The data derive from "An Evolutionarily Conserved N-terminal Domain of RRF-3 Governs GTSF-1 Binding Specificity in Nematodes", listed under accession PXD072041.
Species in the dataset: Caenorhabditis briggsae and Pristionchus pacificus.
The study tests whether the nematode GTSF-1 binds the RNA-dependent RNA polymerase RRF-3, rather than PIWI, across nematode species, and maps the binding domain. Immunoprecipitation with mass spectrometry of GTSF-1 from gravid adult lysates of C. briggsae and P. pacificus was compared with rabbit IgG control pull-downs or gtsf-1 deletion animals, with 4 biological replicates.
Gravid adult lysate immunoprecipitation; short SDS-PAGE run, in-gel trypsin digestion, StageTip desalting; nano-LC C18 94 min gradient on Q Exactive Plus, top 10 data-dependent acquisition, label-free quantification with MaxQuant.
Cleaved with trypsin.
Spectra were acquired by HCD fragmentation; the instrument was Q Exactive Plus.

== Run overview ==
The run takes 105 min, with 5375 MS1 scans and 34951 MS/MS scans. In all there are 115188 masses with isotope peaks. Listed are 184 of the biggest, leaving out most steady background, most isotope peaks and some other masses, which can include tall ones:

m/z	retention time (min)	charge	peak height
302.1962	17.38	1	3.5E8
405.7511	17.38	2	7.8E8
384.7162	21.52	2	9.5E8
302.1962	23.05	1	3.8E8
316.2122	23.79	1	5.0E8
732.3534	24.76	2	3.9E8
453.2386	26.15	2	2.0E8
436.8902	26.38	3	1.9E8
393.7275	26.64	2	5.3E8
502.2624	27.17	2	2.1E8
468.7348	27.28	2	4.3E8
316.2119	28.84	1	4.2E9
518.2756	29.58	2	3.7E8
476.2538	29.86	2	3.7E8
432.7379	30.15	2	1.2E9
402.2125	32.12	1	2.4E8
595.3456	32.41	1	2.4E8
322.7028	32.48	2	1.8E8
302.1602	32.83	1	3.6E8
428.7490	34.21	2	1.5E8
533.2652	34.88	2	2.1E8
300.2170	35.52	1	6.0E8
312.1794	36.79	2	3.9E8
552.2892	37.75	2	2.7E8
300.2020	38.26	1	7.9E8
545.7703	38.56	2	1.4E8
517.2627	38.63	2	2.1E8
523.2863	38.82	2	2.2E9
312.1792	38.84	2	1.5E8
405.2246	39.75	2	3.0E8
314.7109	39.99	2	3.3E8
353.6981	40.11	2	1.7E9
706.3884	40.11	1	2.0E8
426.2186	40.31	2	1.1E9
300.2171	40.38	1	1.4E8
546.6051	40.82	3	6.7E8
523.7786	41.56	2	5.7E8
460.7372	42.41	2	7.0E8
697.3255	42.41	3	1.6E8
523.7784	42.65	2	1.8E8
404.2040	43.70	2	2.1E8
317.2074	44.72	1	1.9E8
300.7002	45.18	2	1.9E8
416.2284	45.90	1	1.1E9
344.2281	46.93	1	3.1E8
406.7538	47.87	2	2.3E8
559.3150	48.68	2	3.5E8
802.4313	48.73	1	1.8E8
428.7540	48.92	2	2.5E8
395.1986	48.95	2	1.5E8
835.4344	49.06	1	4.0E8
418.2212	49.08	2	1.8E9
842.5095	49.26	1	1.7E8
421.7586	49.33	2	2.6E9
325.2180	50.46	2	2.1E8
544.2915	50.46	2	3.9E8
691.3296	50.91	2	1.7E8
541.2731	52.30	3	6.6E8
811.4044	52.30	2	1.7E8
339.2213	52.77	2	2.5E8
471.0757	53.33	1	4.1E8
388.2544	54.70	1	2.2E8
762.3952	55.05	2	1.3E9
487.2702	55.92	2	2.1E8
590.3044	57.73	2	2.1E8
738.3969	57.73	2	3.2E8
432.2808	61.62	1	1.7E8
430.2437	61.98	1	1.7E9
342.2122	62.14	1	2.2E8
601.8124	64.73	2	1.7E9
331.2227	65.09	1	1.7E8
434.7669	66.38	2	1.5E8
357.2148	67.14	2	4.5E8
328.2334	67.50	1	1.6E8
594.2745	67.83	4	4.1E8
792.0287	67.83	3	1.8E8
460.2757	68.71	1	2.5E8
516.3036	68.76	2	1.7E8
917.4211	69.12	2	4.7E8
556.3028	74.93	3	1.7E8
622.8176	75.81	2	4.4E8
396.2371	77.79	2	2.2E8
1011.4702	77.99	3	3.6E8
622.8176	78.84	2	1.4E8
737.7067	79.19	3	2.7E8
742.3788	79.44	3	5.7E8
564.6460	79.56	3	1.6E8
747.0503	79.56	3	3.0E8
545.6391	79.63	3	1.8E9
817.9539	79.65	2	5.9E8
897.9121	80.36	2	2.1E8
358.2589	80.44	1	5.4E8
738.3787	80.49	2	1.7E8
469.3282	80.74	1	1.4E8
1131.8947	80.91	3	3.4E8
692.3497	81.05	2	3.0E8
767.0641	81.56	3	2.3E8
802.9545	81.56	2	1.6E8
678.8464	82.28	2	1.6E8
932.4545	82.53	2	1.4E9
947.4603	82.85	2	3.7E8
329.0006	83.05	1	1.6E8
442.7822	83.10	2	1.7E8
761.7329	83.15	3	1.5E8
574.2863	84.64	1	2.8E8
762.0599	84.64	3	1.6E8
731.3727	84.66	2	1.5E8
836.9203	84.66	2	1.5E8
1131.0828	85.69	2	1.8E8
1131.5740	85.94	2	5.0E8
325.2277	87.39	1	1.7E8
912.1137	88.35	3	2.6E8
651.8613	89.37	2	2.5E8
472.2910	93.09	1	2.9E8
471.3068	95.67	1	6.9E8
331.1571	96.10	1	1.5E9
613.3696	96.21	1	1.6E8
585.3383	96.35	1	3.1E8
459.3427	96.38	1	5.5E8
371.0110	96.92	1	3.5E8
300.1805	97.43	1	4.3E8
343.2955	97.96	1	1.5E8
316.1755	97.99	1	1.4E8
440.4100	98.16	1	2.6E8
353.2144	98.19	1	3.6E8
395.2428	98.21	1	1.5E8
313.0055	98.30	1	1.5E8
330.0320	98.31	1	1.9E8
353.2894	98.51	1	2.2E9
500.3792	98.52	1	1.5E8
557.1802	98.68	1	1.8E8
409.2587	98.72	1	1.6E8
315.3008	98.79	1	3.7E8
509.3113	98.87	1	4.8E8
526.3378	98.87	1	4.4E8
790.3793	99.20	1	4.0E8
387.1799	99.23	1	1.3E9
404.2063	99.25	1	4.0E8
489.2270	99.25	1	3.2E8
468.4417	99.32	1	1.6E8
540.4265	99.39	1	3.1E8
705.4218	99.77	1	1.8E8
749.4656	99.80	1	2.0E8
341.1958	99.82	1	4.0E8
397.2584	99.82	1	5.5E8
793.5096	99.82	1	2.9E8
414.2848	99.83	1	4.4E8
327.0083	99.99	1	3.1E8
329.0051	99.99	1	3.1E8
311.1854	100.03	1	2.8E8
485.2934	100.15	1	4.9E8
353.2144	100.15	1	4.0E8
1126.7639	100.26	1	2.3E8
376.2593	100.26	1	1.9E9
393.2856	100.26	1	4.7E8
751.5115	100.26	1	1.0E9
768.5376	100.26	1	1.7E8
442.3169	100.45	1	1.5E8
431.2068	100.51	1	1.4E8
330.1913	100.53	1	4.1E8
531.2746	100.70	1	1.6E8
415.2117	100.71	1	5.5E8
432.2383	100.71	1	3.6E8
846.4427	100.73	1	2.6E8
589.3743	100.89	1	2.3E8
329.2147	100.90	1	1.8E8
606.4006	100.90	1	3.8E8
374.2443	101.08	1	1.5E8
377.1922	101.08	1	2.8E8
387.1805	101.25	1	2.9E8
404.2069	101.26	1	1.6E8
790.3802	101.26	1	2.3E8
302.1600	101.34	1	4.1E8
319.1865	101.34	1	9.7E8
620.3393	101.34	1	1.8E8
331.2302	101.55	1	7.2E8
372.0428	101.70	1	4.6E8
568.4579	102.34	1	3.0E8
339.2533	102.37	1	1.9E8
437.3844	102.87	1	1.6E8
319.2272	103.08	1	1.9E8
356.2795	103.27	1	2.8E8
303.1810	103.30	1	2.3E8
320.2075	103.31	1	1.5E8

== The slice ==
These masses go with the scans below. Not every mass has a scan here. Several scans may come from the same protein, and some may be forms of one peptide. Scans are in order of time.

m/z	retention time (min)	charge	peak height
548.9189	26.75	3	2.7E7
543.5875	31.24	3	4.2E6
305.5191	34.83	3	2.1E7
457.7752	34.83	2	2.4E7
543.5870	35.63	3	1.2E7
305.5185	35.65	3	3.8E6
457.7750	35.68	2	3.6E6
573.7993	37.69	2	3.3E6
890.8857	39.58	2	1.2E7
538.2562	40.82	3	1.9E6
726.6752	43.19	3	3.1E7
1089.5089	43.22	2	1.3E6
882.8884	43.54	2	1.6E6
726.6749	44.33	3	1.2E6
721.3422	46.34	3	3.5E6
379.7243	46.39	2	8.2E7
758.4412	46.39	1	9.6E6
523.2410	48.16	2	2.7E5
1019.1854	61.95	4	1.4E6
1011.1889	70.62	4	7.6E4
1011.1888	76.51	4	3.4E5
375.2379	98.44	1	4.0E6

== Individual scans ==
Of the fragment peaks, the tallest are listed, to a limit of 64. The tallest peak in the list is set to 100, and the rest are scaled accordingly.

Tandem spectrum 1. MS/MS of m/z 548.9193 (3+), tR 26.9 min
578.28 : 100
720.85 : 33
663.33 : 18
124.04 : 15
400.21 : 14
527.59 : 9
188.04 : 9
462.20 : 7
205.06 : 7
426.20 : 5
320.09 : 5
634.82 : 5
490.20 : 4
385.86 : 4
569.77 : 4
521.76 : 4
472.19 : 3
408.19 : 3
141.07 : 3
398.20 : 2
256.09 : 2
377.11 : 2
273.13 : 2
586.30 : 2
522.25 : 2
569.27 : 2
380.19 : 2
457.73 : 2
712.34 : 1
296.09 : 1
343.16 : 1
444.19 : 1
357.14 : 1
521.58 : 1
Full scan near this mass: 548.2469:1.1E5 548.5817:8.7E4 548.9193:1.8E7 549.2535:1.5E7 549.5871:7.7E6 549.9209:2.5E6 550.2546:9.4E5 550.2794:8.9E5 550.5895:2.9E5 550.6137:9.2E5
Assignment: GM[Oxidation]DGLP[Oxidation]GADGRP[Oxidation]GAP[Oxidation]GR
Confidence: moderate
Protein: Emb-9 (WBGene00092082, A0A2A6BQ56, Pristionchus pacificus), if the peptide is right
Ion assignments:
141.07  b2-CH4SO+
205.06  b2+
256.09  b3-CH4SO+
320.09  b3+
357.14  int. P[Oxidation]GAD
377.11  b4+
400.21  y8++
426.20  b5-CH4SO+
457.73  y9++
462.20  a5+
472.19  b5-H2O+
490.20  b5+
521.76  y11++
527.59  prec-CH4SO+++
569.27  y6-NH3+
569.77  y12-NH3++
578.28  y12++
586.30  y6+
634.82  y13++
663.33  y14++
720.85  y15++

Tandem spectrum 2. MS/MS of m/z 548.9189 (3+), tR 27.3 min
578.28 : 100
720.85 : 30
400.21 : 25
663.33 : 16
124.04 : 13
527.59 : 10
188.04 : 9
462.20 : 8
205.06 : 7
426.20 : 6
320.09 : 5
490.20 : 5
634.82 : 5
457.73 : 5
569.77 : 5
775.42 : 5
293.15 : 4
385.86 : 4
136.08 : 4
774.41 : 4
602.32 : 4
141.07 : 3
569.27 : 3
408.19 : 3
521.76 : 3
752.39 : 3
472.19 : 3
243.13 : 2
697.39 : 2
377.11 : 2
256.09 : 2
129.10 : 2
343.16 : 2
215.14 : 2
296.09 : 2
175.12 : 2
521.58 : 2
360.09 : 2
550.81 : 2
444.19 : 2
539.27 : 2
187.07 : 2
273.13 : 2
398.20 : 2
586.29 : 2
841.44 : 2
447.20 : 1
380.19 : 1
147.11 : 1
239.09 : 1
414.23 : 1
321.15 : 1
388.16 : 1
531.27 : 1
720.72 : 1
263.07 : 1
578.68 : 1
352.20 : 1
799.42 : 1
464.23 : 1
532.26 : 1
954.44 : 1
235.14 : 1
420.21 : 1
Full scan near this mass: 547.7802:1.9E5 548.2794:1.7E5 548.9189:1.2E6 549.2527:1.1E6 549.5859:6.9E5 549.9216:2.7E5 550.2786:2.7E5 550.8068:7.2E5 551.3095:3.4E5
Assignment: GM[Oxidation]DGLP[Oxidation]GADGRP[Oxidation]GAP[Oxidation]GR
Confidence: moderate
Protein: Emb-9 (WBGene00092082, A0A2A6BQ56, Pristionchus pacificus), if the peptide is right
Ion assignments:
141.07  b2-CH4SO+
175.12  y1+
187.07  int. AD
205.06  b2+
256.09  b3-CH4SO+
263.07  int. M[Oxidation]D
320.09  b3+
377.11  b4+
400.21  y8++
426.20  b5-CH4SO+
457.73  y9++
462.20  a5+
472.19  b5-H2O+
490.20  b5+
521.76  y11++
527.59  prec-CH4SO+++
569.27  y6-NH3+
569.77  y12-NH3++
578.28  y12++
586.29  y6+
634.82  y13++
663.33  y14++
720.85  y15++
799.42  y8+

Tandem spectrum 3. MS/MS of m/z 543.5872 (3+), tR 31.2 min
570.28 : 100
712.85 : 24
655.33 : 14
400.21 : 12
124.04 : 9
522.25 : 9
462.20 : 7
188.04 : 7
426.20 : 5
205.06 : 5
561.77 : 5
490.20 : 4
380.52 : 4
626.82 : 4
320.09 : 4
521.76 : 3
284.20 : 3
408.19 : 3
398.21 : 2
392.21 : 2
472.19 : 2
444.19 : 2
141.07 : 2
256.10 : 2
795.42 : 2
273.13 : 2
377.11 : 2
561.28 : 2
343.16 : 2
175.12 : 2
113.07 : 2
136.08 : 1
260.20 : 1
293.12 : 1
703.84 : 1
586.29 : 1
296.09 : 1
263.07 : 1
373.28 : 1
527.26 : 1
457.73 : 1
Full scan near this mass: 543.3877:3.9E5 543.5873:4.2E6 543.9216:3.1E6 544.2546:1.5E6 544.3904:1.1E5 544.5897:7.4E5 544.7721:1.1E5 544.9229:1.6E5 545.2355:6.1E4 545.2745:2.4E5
Assignment: GM[Oxidation]DGLPGADGRP[Oxidation]GAP[Oxidation]GR
Confidence: moderate
Protein: Emb-9 (WBGene00092082, A0A2A6BQ56, Pristionchus pacificus), if the peptide is right
Ion assignments:
175.12  y1+
205.06  b2+
320.09  b3+
377.11  b4+
400.21  y8++
426.20  b5-CH4SO+
457.73  y9++
462.20  a5+
472.19  b5-H2O+
490.20  b5+
521.76  y11++
522.25  prec-CH4SO+++
561.28  y12-H2O++
561.77  y12-NH3++
570.28  y12++
586.29  y6+
626.82  y13++
655.33  y14++
703.84  y15-H2O++
712.85  y15++

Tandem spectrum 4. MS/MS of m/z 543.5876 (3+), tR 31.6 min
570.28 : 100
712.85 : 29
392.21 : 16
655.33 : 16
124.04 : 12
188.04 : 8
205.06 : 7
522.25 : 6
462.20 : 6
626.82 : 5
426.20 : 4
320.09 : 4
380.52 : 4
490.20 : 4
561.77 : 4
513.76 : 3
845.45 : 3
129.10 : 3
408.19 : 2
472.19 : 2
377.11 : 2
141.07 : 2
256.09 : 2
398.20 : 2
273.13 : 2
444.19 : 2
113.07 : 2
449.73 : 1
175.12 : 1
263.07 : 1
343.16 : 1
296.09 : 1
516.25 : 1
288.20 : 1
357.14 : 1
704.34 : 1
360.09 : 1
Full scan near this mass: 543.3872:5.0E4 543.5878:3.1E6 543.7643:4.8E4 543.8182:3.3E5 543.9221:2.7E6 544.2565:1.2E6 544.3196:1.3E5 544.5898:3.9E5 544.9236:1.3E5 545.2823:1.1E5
Assignment: GM[Oxidation]DGLP[Oxidation]GADGRPGAP[Oxidation]GR
Confidence: very low
Runners-up: GM[Oxidation]DGLP[Oxidation]GADGRP[Oxidation]GAPGR (very low)
The site of the modification is ambiguous.
Protein: Emb-9 (WBGene00092082, A0A2A6BQ56, Pristionchus pacificus), if the peptide is right
Ion assignments for the first candidate:
141.07  b2-CH4SO+
175.12  y1+
205.06  b2+
256.09  b3-CH4SO+
263.07  int. M[Oxidation]D
320.09  b3+
357.14  int. P[Oxidation]GAD
377.11  b4+
392.21  y8++
426.20  b5-CH4SO+
449.73  y9++
462.20  a5+
472.19  b5-H2O+
490.20  b5+
513.76  y11++
522.25  prec-CH4SO+++
561.77  y12-NH3++
570.28  y12++
626.82  y13++
655.33  y14++
704.34  y15-NH3++
712.85  y15++

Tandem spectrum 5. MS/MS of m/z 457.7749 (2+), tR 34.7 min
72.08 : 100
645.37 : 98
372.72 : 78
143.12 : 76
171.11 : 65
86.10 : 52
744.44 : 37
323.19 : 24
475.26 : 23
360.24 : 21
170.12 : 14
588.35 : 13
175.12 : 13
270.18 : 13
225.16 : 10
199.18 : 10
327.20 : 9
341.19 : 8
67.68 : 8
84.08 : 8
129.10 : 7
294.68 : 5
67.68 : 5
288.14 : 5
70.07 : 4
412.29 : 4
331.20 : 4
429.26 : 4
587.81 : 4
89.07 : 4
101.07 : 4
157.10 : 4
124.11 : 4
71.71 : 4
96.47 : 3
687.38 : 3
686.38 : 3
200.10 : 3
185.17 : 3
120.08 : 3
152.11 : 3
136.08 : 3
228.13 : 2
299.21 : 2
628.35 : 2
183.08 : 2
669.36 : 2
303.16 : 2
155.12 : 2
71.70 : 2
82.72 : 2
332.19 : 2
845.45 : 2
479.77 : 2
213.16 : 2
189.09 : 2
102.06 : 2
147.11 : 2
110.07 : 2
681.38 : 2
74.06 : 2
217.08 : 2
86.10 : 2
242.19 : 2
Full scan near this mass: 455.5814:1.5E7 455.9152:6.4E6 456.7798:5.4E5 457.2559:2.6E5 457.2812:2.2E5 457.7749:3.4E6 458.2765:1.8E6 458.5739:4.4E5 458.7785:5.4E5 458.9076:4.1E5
Assignment: GLVGIDGKR
Confidence: very high
Protein: Emb-9 (WBGene00092082, A0A2A6BQ56, Pristionchus pacificus)
Ion assignments:
72.08  imm(V)
84.08  imm(K-NH3)
86.10  imm(L/I)
129.10  int. VG-CO
143.12  a2+
157.10  int. VG
171.11  b2+
175.12  y1+
185.17  int. LV-CO
213.16  int. LV
242.19  a3+
270.18  b3+
294.68  y5++
299.21  a4+
323.19  y6++
327.20  b4+
360.24  y3+
372.72  y7++
429.26  y8++
475.26  y4+
588.35  y5+
628.35  y6-NH3+
645.37  y6+
744.44  y7+

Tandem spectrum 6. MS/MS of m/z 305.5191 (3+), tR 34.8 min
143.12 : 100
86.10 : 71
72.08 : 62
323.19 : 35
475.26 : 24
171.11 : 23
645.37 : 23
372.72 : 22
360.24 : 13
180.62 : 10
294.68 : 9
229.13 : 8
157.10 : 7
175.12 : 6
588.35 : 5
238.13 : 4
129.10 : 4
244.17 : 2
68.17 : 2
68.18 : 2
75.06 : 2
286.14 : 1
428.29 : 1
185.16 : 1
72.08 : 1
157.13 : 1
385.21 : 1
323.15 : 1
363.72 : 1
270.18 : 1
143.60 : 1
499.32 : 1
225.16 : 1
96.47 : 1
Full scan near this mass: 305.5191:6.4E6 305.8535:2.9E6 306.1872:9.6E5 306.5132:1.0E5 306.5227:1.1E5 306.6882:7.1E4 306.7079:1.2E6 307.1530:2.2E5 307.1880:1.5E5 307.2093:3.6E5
Same neutral mass as scan 5, at another charge and at about the same time. The peaks in common include scan 5's y1+, y3+, y4+, y5+, y5++, y6+, y6++ and y7++.
Assignment: GLVGIDGKR
Confidence: very high
Protein: Emb-9 (WBGene00092082, A0A2A6BQ56, Pristionchus pacificus)
Ion assignments:
72.08  imm(V)
86.10  imm(L/I)
129.10  int. VG-CO
143.12  a2+
143.60  y2-NH3++
157.10  int. VG
171.11  b2+
175.12  y1+
180.62  y3++
229.13  y4-H2O++
238.13  y4++
270.18  b3+
286.14  int. GID
294.68  y5++
323.19  y6++
360.24  y3+
363.72  y7-H2O++
372.72  y7++
385.21  int. VGID
475.26  y4+
588.35  y5+
645.37  y6+

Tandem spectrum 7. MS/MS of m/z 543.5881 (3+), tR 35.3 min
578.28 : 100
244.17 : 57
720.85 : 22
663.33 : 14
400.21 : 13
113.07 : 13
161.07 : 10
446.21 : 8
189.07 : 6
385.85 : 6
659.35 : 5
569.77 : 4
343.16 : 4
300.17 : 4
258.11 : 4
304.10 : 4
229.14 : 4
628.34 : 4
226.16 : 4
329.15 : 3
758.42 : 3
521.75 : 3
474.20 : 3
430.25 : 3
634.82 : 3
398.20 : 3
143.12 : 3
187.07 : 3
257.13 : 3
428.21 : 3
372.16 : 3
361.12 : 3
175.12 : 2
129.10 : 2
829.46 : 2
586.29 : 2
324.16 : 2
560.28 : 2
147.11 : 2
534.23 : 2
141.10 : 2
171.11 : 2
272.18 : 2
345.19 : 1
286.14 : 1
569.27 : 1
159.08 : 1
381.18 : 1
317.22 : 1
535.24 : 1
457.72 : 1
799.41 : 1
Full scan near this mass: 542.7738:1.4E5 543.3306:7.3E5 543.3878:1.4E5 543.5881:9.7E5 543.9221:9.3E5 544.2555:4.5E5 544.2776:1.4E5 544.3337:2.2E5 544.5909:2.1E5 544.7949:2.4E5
Assignment: GMDGLP[Oxidation]GADGRP[Oxidation]GAP[Oxidation]GR
Confidence: moderate
Protein: Emb-9 (WBGene00092082, A0A2A6BQ56, Pristionchus pacificus), if the peptide is right
Ion assignments:
143.12  int. GL-CO
159.08  int. AD-CO
161.07  a2+
171.11  int. GL
175.12  y1+
187.07  int. AD
189.07  b2+
286.14  int. DGL
304.10  b3+
345.19  y3+
361.12  b4+
400.21  y8++
446.21  a5+
457.72  y9++
474.20  b5+
521.75  y11++
569.27  y6-NH3+
569.77  y12-NH3++
578.28  y12++
586.29  y6+
634.82  y13++
663.33  y14++
720.85  y15++

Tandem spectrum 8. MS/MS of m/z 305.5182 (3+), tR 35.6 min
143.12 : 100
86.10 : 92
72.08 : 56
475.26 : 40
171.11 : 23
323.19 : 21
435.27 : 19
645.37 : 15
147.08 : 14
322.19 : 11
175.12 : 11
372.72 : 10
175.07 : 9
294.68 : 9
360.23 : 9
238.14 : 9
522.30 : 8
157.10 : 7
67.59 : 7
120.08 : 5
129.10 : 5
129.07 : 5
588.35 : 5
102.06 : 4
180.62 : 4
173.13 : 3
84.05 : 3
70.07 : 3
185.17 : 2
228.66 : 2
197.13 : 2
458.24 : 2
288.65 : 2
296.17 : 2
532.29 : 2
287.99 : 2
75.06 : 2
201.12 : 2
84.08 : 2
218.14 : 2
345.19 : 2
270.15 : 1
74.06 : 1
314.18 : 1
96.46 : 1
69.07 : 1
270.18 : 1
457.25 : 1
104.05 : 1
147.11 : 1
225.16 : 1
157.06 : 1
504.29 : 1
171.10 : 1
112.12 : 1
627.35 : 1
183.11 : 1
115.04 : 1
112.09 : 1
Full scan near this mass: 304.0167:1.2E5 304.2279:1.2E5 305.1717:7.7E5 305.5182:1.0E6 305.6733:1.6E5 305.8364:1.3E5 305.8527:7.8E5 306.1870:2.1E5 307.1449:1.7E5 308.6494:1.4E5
The same neutral mass as scan 5, at another charge. Shared peaks include that scan's y1+, y3+, y4+, y5+, y5++, y6+, y6++ and y7++.
Assignment: GLVGIDGKR
Confidence: very high
Protein: Emb-9 (WBGene00092082, A0A2A6BQ56, Pristionchus pacificus)
Ion assignments:
72.08  imm(V)
84.08  imm(K-NH3)
86.10  imm(L/I)
112.09  imm(R-NH3)
129.10  int. VG-CO
143.12  a2+
157.10  int. VG
171.11  b2+
175.12  y1+
180.62  y3++
238.14  y4++
270.18  b3+
294.68  y5++
314.18  y6-H2O++
323.19  y6++
360.23  y3+
372.72  y7++
457.25  y4-H2O+
458.24  y4-NH3+
475.26  y4+
588.35  y5+
627.35  y6-H2O+
645.37  y6+

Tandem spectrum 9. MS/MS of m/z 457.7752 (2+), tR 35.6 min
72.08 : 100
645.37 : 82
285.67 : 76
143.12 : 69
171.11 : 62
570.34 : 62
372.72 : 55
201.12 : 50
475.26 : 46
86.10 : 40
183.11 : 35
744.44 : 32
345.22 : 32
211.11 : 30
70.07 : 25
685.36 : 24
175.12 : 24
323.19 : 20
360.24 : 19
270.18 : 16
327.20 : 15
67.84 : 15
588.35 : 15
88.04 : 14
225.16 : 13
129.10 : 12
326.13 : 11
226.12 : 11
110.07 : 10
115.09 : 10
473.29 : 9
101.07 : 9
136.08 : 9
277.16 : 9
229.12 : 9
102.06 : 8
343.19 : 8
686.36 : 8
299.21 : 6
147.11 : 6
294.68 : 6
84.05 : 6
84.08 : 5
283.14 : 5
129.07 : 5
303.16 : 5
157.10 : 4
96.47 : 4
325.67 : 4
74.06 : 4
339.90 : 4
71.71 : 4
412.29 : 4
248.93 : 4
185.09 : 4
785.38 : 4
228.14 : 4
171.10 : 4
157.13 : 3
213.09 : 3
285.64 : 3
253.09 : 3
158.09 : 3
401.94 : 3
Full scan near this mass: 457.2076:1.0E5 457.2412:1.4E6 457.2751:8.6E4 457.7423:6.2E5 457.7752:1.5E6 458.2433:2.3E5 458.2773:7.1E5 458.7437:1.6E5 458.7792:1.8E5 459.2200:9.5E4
The same neutral mass as scan 6, at another charge. Shared peaks include that scan's y1+, y3+, y4+, y5+, y5++, y6+, y6++ and y7++.
Assignment: GLVGIDGKR
Confidence: very high
Protein: Emb-9 (WBGene00092082, A0A2A6BQ56, Pristionchus pacificus)
Ion assignments:
72.08  imm(V)
84.08  imm(K-NH3)
86.10  imm(L/I)
88.04  imm(D)
129.10  int. VG-CO
143.12  a2+
157.10  int. VG
158.09  y1-NH3+
171.11  b2+
175.12  y1+
201.12  int. ID-CO
229.12  int. ID
270.18  b3+
285.67  y5-H2O++
294.68  y5++
299.21  a4+
323.19  y6++
327.20  b4+
360.24  y3+
372.72  y7++
475.26  y4+
570.34  y5-H2O+
588.35  y5+
645.37  y6+
744.44  y7+

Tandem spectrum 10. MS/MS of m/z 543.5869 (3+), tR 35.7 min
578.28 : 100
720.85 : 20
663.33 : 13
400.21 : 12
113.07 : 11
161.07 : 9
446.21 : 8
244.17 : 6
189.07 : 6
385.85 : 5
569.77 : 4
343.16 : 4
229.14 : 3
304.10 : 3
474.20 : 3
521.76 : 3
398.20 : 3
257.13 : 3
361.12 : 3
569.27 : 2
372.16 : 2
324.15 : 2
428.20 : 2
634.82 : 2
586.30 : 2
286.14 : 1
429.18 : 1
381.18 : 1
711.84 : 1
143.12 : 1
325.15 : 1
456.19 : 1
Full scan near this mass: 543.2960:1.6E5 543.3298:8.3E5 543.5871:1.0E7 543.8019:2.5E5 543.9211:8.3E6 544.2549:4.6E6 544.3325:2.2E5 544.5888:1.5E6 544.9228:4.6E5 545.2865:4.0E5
Assignment: GMDGLP[Oxidation]GADGRP[Oxidation]GAP[Oxidation]GR
Confidence: low
Protein: Emb-9 (WBGene00092082, A0A2A6BQ56, Pristionchus pacificus), if the peptide is right
Ion assignments:
161.07  a2+
189.07  b2+
286.14  int. DGL
304.10  b3+
361.12  b4+
400.21  y8++
446.21  a5+
456.19  b5-H2O+
474.20  b5+
521.76  y11++
569.77  y12-NH3++
578.28  y12++
586.30  y6+
634.82  y13++
663.33  y14++
711.84  y15-H2O++
720.85  y15++

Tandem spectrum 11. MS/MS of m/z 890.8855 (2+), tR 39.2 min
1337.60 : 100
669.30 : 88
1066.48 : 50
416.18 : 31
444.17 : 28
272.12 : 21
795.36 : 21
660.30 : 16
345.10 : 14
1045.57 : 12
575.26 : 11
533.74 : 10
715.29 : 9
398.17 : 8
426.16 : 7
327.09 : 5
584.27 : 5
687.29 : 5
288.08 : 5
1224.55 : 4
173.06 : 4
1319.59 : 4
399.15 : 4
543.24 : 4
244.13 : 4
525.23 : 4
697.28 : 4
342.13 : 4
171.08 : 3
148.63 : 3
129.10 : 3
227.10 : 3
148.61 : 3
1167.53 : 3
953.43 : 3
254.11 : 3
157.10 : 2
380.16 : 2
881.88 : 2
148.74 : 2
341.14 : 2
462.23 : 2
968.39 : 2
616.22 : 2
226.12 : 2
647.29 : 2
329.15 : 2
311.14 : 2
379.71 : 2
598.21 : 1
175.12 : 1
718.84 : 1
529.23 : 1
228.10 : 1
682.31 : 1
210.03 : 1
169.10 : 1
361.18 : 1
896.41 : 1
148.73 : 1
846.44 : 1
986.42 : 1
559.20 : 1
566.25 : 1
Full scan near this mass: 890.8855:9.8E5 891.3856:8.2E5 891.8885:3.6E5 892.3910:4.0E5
Assignment: GDDGVP[Oxidation]GTP[Oxidation]GTP[Oxidation]GYTGER
Confidence: high
Protein: Emb-9 (WBGene00092082, A0A2A6BQ56, Pristionchus pacificus)
Ion assignments:
129.10  int. GV-CO
157.10  int. GV
171.08  int. P[Oxidation]G
173.06  b2+
175.12  y1+
272.12  int. DGV
288.08  b3+
327.09  b4-H2O+
329.15  int. GTP[Oxidation]G
345.10  b4+
361.18  y3+
416.18  a5+
426.16  b5-H2O+
444.17  b5+
462.23  y4+
525.23  y10-NH3++
533.74  y10++
543.24  int. P[Oxidation]GTP[Oxidation]GT
575.26  y11-H2O++
584.27  y11++
660.30  y13-H2O++
669.30  y13++
682.31  y6+
687.29  a8+
697.28  b8-H2O+
715.29  b8+
718.84  y14++
795.36  y7+
881.88  prec-H2O++
896.41  y8+
953.43  y9+
968.39  b11-H2O+
1066.48  y10+
1167.53  y11+
1224.55  y12+
1319.59  y13-H2O+
1337.60  y13+

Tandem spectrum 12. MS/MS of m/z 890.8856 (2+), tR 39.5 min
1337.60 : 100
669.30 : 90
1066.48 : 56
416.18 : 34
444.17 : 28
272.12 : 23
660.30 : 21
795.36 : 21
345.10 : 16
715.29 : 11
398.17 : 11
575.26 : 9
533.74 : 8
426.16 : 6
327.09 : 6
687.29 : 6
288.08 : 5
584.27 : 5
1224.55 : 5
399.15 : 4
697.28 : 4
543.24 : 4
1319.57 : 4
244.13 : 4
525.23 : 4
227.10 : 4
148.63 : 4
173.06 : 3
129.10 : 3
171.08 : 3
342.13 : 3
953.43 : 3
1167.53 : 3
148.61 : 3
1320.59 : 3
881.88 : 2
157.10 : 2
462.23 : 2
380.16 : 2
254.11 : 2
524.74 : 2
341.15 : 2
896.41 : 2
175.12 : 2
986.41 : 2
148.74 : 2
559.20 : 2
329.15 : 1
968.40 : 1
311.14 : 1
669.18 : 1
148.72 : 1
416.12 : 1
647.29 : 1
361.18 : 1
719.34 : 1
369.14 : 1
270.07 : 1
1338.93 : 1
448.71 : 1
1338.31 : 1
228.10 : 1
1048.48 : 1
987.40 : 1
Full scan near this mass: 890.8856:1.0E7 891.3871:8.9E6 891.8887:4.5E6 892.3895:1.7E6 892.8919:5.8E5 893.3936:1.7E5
Same precursor as scan 11 and at about the same time. Shared peaks include that scan's y9+, y10+, y10++, y11+, y11++, y12+, y13+ and y13++.
Assignment: GDDGVP[Oxidation]GTP[Oxidation]GTP[Oxidation]GYTGER
Confidence: moderate
Protein: Emb-9 (WBGene00092082, A0A2A6BQ56, Pristionchus pacificus), if the peptide is right
Ion assignments:
129.10  int. GV-CO
157.10  int. GV
171.08  int. P[Oxidation]G
173.06  b2+
175.12  y1+
270.07  b3-H2O+
272.12  int. DGV
288.08  b3+
327.09  b4-H2O+
329.15  int. GTP[Oxidation]G
345.10  b4+
361.18  y3+
416.18  a5+
426.16  b5-H2O+
444.17  b5+
462.23  y4+
524.74  y10-H2O++
525.23  y10-NH3++
533.74  y10++
543.24  int. P[Oxidation]GTP[Oxidation]GT
575.26  y11-H2O++
584.27  y11++
660.30  y13-H2O++
669.30  y13++
687.29  a8+
697.28  b8-H2O+
715.29  b8+
795.36  y7+
881.88  prec-H2O++
896.41  y8+
953.43  y9+
968.40  b11-H2O+
986.41  b11+
1066.48  y10+
1167.53  y11+
1224.55  y12+
1337.60  y13+

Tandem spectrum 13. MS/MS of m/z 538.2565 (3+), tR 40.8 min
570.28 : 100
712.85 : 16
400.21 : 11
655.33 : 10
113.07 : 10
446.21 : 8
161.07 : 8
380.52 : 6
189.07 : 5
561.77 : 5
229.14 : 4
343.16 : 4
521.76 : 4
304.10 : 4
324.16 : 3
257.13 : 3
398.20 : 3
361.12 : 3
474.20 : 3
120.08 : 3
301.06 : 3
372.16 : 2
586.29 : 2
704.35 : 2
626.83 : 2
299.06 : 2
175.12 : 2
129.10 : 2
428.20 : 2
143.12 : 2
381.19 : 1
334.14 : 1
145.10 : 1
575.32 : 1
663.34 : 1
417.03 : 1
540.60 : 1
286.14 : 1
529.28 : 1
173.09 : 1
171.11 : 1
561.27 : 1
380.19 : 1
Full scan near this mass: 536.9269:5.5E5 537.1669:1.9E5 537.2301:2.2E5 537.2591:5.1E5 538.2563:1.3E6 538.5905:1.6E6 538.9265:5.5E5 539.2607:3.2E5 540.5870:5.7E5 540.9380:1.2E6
Assignment: GMDGLPGADGRP[Oxidation]GAP[Oxidation]GR
Confidence: moderate
Protein: Emb-9 (WBGene00092082, A0A2A6BQ56, Pristionchus pacificus), if the peptide is right
Ion assignments:
143.12  int. GL-CO
161.07  a2+
171.11  int. GL
175.12  y1+
189.07  b2+
286.14  int. DGL
304.10  b3+
361.12  b4+
400.21  y8++
446.21  a5+
474.20  b5+
521.76  y11++
561.27  y12-H2O++
561.77  y12-NH3++
570.28  y12++
586.29  y6+
626.83  y13++
655.33  y14++
712.85  y15++

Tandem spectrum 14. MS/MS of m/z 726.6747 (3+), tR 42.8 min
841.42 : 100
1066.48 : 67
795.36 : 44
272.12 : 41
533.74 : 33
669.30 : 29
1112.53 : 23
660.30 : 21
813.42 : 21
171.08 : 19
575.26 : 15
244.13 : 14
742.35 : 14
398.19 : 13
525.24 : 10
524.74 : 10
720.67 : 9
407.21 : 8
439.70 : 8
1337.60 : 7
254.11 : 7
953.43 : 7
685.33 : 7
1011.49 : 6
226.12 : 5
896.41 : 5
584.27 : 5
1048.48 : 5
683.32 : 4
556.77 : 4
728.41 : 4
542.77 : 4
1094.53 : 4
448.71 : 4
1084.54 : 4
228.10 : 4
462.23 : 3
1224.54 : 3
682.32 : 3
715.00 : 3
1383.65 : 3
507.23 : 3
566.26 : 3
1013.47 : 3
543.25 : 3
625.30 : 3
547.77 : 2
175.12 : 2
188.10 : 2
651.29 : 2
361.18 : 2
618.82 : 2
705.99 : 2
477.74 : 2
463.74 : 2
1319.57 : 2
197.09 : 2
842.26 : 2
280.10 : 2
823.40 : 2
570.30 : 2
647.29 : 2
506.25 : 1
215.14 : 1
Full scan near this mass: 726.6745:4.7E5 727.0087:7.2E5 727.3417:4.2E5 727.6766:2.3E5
Compared with scan 11, this peptide measures about 397.25 Da heavier. Shared peaks include that scan's y7+, y8+, y9+, y10+, y10++, y11++, y13+ and y13++. Shifted by that mass: scan 11's b2+ to 570.30 (b6+ here), b3+ to 685.33 (b7+ here), b4+ to 742.35 (b8+ here), b5+ to 841.42 (b9+ here), b8+ to 1112.53 (b12+ here).
Assignment: AGLRGDDGVP[Oxidation]GTP[Oxidation]GTP[Oxidation]GYTGER
Confidence: high
Protein: Emb-9 (WBGene00092082, A0A2A6BQ56, Pristionchus pacificus)
Ion assignments:
171.08  int. P[Oxidation]G
175.12  y1+
272.12  int. DGV
361.18  y3+
398.19  y7++
439.70  y8-H2O++
448.71  y8++
462.23  y4+
477.74  b10++
506.25  b11++
524.74  y10-H2O++
525.24  y10-NH3++
533.74  y10++
547.77  b12-H2O++
556.77  b12++
570.30  b6+
575.26  y11-H2O++
584.27  y11++
660.30  y13-H2O++
669.30  y13++
682.32  y6+
683.32  b15-H2O++
685.33  b7+
720.67  prec-H2O+++
742.35  b8+
795.36  y7+
813.42  a9+
841.42  b9+
896.41  y8+
953.43  y9+
1011.49  b11+
1048.48  y10-H2O+
1066.48  y10+
1084.54  a12+
1094.53  b12-H2O+
1112.53  b12+
1337.60  y13+
1383.65  b15+

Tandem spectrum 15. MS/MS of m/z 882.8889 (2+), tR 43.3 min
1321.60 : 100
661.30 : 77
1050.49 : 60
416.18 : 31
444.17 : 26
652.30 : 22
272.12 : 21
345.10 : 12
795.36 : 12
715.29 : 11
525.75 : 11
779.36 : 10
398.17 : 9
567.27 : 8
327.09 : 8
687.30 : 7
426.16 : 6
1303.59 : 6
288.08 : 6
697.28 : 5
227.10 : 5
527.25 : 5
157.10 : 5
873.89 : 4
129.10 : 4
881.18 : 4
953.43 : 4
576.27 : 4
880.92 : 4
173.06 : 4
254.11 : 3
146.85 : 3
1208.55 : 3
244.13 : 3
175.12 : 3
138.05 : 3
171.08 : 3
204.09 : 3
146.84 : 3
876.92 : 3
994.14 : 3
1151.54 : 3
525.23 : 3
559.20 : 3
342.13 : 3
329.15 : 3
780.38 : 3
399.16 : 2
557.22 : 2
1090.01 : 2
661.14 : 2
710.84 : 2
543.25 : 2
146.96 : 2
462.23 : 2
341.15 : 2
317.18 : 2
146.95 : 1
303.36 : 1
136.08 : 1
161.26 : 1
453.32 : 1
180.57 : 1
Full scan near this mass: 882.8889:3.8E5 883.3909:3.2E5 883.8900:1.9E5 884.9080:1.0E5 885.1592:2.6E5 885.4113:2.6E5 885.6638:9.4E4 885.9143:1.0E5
Relative to scan 11, this peptide measures about 15.99 Da lighter. Shared peaks include that scan's b3+, b4+, b5+, b8+, y1+, y4+, y7+ and y9+. Shifted by that mass, divided by the ion's charge: scan 11's y10+ to 1050.49, y10++ to 525.75, y11+ to 1151.54, y11++ to 576.27, y12+ to 1208.55.
Assignment: GDDGVP[Oxidation]GTPGTP[Oxidation]GYTGER
Confidence: moderate
Protein: Emb-9 (WBGene00092082, A0A2A6BQ56, Pristionchus pacificus), if the peptide is right
Ion assignments:
129.10  int. GV-CO
136.08  imm(Y)
157.10  int. GV
171.08  int. P[Oxidation]G
173.06  b2+
175.12  y1+
272.12  int. DGV
288.08  b3+
327.09  b4-H2O+
329.15  int. GTP[Oxidation]G
345.10  b4+
416.18  a5+
426.16  b5-H2O+
444.17  b5+
462.23  y4+
525.75  y10++
527.25  int. P[Oxidation]GTPGT
557.22  b6+
567.27  y11-H2O++
576.27  y11++
652.30  y13-H2O++
661.30  y13++
687.30  a8+
697.28  b8-H2O+
710.84  y14++
715.29  b8+
795.36  y7+
873.89  prec-H2O++
953.43  y9+
1050.49  y10+
1151.54  y11+
1208.55  y12+
1303.59  y13-H2O+
1321.60  y13+

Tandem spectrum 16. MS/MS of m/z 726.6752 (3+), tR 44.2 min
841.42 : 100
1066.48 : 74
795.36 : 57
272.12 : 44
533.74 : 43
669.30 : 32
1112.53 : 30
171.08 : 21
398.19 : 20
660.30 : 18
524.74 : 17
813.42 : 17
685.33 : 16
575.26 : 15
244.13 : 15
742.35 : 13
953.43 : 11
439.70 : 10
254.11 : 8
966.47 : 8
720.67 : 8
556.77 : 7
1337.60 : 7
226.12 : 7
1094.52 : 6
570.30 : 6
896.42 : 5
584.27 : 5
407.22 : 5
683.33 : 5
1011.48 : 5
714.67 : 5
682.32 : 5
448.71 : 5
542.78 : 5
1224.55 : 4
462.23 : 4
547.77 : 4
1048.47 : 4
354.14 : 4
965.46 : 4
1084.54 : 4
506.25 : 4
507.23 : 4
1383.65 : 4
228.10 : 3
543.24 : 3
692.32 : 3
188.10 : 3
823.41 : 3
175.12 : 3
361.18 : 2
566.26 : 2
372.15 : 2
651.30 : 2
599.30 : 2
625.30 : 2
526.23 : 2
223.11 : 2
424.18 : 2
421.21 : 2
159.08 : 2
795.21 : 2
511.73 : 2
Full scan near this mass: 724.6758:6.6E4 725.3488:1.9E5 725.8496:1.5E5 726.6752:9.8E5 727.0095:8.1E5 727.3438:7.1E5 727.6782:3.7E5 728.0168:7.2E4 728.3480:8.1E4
The same precursor as scan 14. Recurring here: that scan's y8+, y8++, y9+, y10+, y10++, y11++, y13+ and y13++.
Assignment: AGLRGDDGVP[Oxidation]GTP[Oxidation]GTP[Oxidation]GYTGER
Confidence: high
Protein: Emb-9 (WBGene00092082, A0A2A6BQ56, Pristionchus pacificus)
Ion assignments:
159.08  int. GT
171.08  int. P[Oxidation]G
175.12  y1+
223.11  y4-NH3++
272.12  int. DGV
361.18  y3+
398.19  y7++
421.21  b9++
439.70  y8-H2O++
448.71  y8++
462.23  y4+
506.25  b11++
524.74  y10-H2O++
533.74  y10++
543.24  int. P[Oxidation]GTP[Oxidation]GT
547.77  b12-H2O++
556.77  b12++
570.30  b6+
575.26  y11-H2O++
584.27  y11++
625.30  y5+
660.30  y13-H2O++
669.30  y13++
682.32  y6+
683.33  b15-H2O++
685.33  b7+
692.32  b15++
720.67  prec-H2O+++
742.35  b8+
795.36  y7+
813.42  a9+
823.41  b9-H2O+
841.42  b9+
896.42  y8+
953.43  y9+
1011.48  b11+
1048.47  y10-H2O+
1066.48  y10+
1084.54  a12+
1094.52  b12-H2O+
1112.53  b12+
1224.55  y12+
1337.60  y13+
1383.65  b15+

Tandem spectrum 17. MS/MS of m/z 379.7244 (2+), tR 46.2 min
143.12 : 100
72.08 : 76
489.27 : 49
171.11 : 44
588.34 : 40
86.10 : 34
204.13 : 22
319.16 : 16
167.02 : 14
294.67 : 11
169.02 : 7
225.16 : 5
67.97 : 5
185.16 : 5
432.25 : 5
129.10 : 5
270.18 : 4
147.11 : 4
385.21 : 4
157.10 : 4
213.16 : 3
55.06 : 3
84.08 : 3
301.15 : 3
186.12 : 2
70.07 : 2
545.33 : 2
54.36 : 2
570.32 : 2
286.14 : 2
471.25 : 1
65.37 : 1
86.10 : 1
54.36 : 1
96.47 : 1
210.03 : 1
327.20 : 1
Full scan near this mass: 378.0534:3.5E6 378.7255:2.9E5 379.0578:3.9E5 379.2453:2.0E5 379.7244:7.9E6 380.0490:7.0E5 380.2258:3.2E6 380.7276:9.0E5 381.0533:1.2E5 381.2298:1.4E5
Compared with scan 8, the neutral mass is about 156.10 Da lighter. Recurring here: that scan's b2+ and b3+. Moved by the same mass, divided by the ion's charge: scan 8's y3+ to 204.13 (y2+ here), y4+ to 319.16 (y3+ here), y5+ to 432.25 (y4+ here), y6+ to 489.27 (y5+ here), y7++ to 294.67 (y6++ here).
Assignment: GLVGIDGK
Confidence: high
Protein: Emb-9 (WBGene00092082, A0A2A6BQ56, Pristionchus pacificus)
Ion assignments:
72.08  imm(V)
84.08  imm(K-NH3)
86.10  imm(L/I)
129.10  y1-H2O+
143.12  a2+
147.11  y1+
157.10  int. VG
171.11  b2+
185.16  int. LV-CO
186.12  y2-H2O+
204.13  y2+
213.16  int. LV
270.18  b3+
286.14  int. GID
294.67  y6++
301.15  y3-H2O+
319.16  y3+
327.20  b4+
385.21  int. VGID
432.25  y4+
471.25  y5-H2O+
489.27  y5+
570.32  y6-H2O+
588.34  y6+

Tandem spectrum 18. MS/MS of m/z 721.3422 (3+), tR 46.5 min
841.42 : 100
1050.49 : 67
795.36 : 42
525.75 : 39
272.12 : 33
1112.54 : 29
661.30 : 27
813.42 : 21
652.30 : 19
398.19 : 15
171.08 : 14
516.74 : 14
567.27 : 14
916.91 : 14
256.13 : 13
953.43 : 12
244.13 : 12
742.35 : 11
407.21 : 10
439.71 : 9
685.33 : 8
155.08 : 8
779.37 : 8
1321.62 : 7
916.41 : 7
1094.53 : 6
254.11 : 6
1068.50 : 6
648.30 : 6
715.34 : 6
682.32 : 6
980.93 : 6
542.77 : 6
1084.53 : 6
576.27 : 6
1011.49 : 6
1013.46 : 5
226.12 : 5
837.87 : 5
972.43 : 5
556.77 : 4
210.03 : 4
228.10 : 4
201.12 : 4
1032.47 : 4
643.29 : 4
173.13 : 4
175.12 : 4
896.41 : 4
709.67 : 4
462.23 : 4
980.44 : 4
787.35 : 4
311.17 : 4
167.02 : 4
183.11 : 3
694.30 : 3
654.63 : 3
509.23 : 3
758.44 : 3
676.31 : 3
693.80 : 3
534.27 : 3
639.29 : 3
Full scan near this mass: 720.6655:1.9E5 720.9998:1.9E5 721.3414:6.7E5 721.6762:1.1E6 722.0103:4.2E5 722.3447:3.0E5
Against scan 14, this peptide measures about 16.00 Da lighter. The peaks in common include scan 14's b12++, y1+, y4+, y6+, y7+, y7++, y8+ and y9+. Moved by the same mass, divided by the ion's charge: scan 14's y10+ to 1050.49, y10++ to 525.75, y11++ to 576.27, y13++ to 661.30.
Assignment: AGLRGDDGVP[Oxidation]GTPGTP[Oxidation]GYTGER
Confidence: moderate
Protein: Emb-9 (WBGene00092082, A0A2A6BQ56, Pristionchus pacificus), if the peptide is right
Ion assignments:
155.08  int. PG
171.08  int. P[Oxidation]G
175.12  y1+
256.13  int. GTP
272.12  int. DGV
398.19  y7++
439.71  y8-H2O++
462.23  y4+
516.74  y10-H2O++
525.75  y10++
556.77  b12++
567.27  y11-H2O++
576.27  y11++
652.30  y13-H2O++
661.30  y13++
682.32  y6+
685.33  b7+
715.34  prec-H2O+++
742.35  b8+
795.36  y7+
813.42  a9+
841.42  b9+
896.41  y8+
953.43  y9+
1011.49  b11+
1032.47  y10-H2O+
1050.49  y10+
1084.53  a12+
1094.53  b12-H2O+
1112.54  b12+

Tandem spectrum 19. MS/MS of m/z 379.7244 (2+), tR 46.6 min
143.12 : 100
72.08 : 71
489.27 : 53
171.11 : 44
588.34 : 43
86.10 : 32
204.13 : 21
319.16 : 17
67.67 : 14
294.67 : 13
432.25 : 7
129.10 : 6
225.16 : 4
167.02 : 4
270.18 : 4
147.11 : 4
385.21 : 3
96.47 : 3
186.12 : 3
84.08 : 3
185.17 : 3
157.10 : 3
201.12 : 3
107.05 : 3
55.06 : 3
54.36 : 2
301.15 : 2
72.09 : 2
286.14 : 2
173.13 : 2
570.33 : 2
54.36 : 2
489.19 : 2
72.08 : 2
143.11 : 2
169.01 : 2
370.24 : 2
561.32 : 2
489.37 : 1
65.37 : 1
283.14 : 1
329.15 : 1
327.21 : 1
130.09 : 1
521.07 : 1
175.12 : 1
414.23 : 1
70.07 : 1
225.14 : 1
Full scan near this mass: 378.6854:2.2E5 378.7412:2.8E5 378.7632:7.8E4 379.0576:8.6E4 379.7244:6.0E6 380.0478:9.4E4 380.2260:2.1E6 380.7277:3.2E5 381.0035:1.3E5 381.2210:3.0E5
Same precursor as scan 17 and at about the same time. Recurring here: that scan's b3+, y1+, y2+, y3+, y4+, y5+, y6+ and y6++.
Assignment: GLVGIDGK
Confidence: high
Protein: Emb-9 (WBGene00092082, A0A2A6BQ56, Pristionchus pacificus)
Ion assignments:
72.08  imm(V)
84.08  imm(K-NH3)
86.10  imm(L/I)
129.10  y1-H2O+
130.09  y1-NH3+
143.12  a2+
147.11  y1+
157.10  int. VG
171.11  b2+
186.12  y2-H2O+
204.13  y2+
270.18  b3+
286.14  int. GID
294.67  y6++
301.15  y3-H2O+
319.16  y3+
385.21  int. VGID
414.23  y4-H2O+
432.25  y4+
489.27  y5+
570.33  y6-H2O+
588.34  y6+

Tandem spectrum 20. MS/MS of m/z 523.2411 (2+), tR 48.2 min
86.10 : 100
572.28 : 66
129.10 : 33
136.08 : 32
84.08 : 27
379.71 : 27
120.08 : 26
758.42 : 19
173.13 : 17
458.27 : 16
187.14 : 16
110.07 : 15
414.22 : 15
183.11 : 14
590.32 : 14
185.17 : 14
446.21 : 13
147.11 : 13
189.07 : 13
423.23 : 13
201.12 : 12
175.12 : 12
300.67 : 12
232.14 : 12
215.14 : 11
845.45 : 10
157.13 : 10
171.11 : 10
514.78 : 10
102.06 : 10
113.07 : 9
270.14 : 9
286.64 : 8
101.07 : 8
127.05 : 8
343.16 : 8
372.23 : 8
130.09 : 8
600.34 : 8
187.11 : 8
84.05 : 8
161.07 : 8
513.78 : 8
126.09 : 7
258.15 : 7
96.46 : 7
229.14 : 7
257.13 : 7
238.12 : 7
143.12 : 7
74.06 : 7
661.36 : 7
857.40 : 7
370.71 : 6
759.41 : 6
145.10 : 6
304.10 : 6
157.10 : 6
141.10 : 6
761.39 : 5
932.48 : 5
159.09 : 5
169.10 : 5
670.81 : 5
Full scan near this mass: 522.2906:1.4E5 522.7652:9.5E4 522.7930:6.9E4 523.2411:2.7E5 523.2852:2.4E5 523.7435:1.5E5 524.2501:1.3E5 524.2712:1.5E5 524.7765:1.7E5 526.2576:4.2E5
Assignment: GMDGLPGADGR
Confidence: very high
Protein: Emb-9 (WBGene00092082, A0A2A6BQ56, Pristionchus pacificus)
Ion assignments:
86.10  imm(L/I)
161.07  a2+
175.12  y1+
189.07  b2+
232.14  y2+
238.12  y5++
286.64  y6++
304.10  b3+
572.28  y6+

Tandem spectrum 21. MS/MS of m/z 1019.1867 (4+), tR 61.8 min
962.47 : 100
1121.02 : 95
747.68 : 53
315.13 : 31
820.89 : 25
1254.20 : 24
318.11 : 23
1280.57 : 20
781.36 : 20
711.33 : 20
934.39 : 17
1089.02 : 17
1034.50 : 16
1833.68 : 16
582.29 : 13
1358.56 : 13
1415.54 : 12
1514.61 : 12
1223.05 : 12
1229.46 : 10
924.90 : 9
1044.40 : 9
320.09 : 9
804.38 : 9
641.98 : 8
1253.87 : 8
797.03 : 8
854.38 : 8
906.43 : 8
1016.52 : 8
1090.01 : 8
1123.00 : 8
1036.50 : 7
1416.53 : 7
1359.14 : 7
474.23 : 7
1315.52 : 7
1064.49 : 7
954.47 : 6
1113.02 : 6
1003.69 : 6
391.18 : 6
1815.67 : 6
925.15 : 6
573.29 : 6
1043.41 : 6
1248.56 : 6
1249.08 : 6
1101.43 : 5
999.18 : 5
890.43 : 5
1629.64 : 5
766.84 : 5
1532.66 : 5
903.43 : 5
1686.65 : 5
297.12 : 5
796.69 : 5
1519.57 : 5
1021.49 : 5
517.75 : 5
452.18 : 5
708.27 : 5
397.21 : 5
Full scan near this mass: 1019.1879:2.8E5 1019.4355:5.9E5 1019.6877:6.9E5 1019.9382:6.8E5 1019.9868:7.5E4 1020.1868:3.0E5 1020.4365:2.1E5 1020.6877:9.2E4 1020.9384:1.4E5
Assignment: unidentified

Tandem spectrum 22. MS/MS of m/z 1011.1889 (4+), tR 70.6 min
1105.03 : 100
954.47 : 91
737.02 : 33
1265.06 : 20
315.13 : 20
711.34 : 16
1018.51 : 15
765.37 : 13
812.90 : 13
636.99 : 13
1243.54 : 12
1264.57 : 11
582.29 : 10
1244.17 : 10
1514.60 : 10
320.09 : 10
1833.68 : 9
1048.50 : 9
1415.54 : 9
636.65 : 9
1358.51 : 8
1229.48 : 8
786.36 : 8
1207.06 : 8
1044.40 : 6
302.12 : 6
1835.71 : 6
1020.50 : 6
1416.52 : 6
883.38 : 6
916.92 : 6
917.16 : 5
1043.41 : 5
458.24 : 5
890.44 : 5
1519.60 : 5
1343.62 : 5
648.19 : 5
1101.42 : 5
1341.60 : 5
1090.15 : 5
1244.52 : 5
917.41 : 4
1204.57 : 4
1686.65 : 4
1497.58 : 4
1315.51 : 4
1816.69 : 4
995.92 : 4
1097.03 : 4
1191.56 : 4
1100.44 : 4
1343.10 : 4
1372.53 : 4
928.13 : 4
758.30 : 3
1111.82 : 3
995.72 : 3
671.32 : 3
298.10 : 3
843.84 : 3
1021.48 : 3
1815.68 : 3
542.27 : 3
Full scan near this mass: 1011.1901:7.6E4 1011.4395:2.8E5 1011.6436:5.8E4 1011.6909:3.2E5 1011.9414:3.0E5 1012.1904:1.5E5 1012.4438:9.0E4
Assignment: QGEPGLEGDC[Carbamidomethyl]GEEGVDGM[Oxidation]P[Oxidation]GMP[Oxidation]GLP[Oxidation]GIHGEPGVP[Oxidation]GHPGER
Confidence: moderate
Protein: Emb-9 (WBGene00092082, A0A2A6BQ56, Pristionchus pacificus), if the peptide is right
Ion assignments:
298.10  b3-NH3+
302.12  int. P[Oxidation]GM
315.13  b3+
320.09  int. DGM[Oxidation]
458.24  y4+
542.27  y16+++
582.29  b6+
636.65  y19+++
636.99  y19+++ 13C
671.32  y13++
711.34  b7+
737.02  y22+++
765.37  y7+
812.90  y16++
883.38  b9+
954.47  y19++
1018.51  y10+
1043.41  b10+
1048.50  y21++
1100.44  b11+
1105.03  y22++
1204.57  y12+
1207.06  y24++
1229.48  b12+
1264.57  y25++
1265.06  y25++ 13C
1358.51  b13+
1415.54  b14+
1497.58  b15-NH3+
1514.60  b15+
1686.65  b17+
1815.68  b18-H2O+
1816.69  b18-H2O+ 13C
1833.68  b18+

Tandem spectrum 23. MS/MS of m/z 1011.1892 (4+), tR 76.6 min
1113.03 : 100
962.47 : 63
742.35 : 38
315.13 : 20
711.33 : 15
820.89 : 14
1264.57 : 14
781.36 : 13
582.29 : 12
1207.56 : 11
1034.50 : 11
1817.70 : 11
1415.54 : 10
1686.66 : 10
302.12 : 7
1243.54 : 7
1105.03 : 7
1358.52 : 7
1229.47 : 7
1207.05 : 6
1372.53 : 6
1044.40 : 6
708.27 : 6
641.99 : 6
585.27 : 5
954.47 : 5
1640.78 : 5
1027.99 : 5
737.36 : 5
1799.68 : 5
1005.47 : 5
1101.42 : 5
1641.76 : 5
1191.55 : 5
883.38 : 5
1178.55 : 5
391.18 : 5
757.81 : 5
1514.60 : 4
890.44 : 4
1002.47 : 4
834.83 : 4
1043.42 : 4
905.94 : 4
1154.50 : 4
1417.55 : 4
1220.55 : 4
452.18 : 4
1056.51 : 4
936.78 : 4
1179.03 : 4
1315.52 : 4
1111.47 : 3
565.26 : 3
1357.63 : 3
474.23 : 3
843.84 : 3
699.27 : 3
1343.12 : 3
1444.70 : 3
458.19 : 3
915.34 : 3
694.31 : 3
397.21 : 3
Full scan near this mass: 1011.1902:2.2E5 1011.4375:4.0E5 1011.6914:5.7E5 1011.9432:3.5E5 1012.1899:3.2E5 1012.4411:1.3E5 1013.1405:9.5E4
Assignment: QGEPGLEGDC[Carbamidomethyl]GEEGVDGMP[Oxidation]GMP[Oxidation]GLP[Oxidation]GIHGEPGVP[Oxidation]GHP[Oxidation]GER
Confidence: moderate
Protein: Emb-9 (WBGene00092082, A0A2A6BQ56, Pristionchus pacificus), if the peptide is right
Ion assignments:
302.12  int. GMP[Oxidation]
315.13  b3+
391.18  y7++
397.21  int. EPGL
452.18  b5-NH3+
474.23  y4+
565.26  b6-NH3+
582.29  b6+
585.27  int. P[Oxidation]GMP[Oxidation]GL
641.99  y19+++
694.31  b7-NH3+
711.33  b7+
742.35  y22+++
781.36  y7+
820.89  y16++
883.38  b9+
905.94  y18++
962.47  y19++
1027.99  y20++
1034.50  y10+
1043.42  b10+
1056.51  y21++
1113.03  y22++
1178.55  y23++
1207.05  y24++
1207.56  y24++ 13C
1229.47  b12+
1264.57  y25++
1357.63  y13+
1358.52  b13+
1415.54  b14+
1514.60  b15+
1640.78  y16+
1686.66  b17+
1799.68  b18-H2O+
1817.70  b18+

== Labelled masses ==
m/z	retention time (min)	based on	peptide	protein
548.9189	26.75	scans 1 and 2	GM[Oxidation]DGLP[Oxidation]GADGRP[Oxidation]GAP[Oxidation]GR (uncertain)	Emb-9 (A0A2A6BQ56), if the peptide is right
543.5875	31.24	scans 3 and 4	GM[Oxidation]DGLPGADGRP[Oxidation]GAP[Oxidation]GR (uncertain)	Emb-9 (A0A2A6BQ56), if the peptide is right
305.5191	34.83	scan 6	GLVGIDGKR	Emb-9 (A0A2A6BQ56)
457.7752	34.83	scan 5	GLVGIDGKR	Emb-9 (A0A2A6BQ56)
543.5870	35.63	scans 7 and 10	GMDGLP[Oxidation]GADGRP[Oxidation]GAP[Oxidation]GR (uncertain)	Emb-9 (A0A2A6BQ56), if the peptide is right
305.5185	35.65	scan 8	GLVGIDGKR	Emb-9 (A0A2A6BQ56)
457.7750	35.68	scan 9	GLVGIDGKR	Emb-9 (A0A2A6BQ56)
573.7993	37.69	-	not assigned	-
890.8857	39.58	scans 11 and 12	GDDGVP[Oxidation]GTP[Oxidation]GTP[Oxidation]GYTGER	Emb-9 (A0A2A6BQ56)
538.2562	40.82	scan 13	GMDGLPGADGRP[Oxidation]GAP[Oxidation]GR (uncertain)	Emb-9 (A0A2A6BQ56), if the peptide is right
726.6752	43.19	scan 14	AGLRGDDGVP[Oxidation]GTP[Oxidation]GTP[Oxidation]GYTGER	Emb-9 (A0A2A6BQ56)
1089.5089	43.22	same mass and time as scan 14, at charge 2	AGLRGDDGVP[Oxidation]GTP[Oxidation]GTP[Oxidation]GYTGER	Emb-9 (A0A2A6BQ56)
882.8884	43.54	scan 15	GDDGVP[Oxidation]GTPGTP[Oxidation]GYTGER (uncertain)	Emb-9 (A0A2A6BQ56), if the peptide is right
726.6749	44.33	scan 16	AGLRGDDGVP[Oxidation]GTP[Oxidation]GTP[Oxidation]GYTGER	Emb-9 (A0A2A6BQ56)
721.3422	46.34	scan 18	AGLRGDDGVP[Oxidation]GTPGTP[Oxidation]GYTGER (uncertain)	Emb-9 (A0A2A6BQ56), if the peptide is right
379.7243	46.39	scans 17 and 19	GLVGIDGK	Emb-9 (A0A2A6BQ56)
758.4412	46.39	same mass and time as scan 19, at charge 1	GLVGIDGK	Emb-9 (A0A2A6BQ56)
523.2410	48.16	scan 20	GMDGLPGADGR	Emb-9 (A0A2A6BQ56)
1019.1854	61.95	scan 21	not assigned	-
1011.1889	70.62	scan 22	QGEPGLEGDC[Carbamidomethyl]GEEGVDGM[Oxidation]P[Oxidation]GMP[Oxidation]GLP[Oxidation]GIHGEPGVP[Oxidation]GHPGER (uncertain)	Emb-9 (A0A2A6BQ56), if the peptide is right
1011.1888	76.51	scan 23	QGEPGLEGDC[Carbamidomethyl]GEEGVDGMP[Oxidation]GMP[Oxidation]GLP[Oxidation]GIHGEPGVP[Oxidation]GHP[Oxidation]GER (uncertain)	Emb-9 (A0A2A6BQ56), if the peptide is right
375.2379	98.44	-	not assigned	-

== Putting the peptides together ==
- Scans 5, 6, 8, 9, 11, 14, 16, 17, 19 and 20: 5 peptides of Emb-9 (WBGene00092082, A0A2A6BQ56, Pristionchus pacificus). These scans cover residues 1332-1340 and 1394-1426 of its 1765 residues. Scans 1, 2, 3, 4, 7, 10, 12, 13, 15, 18, 22 and 23 may belong here too.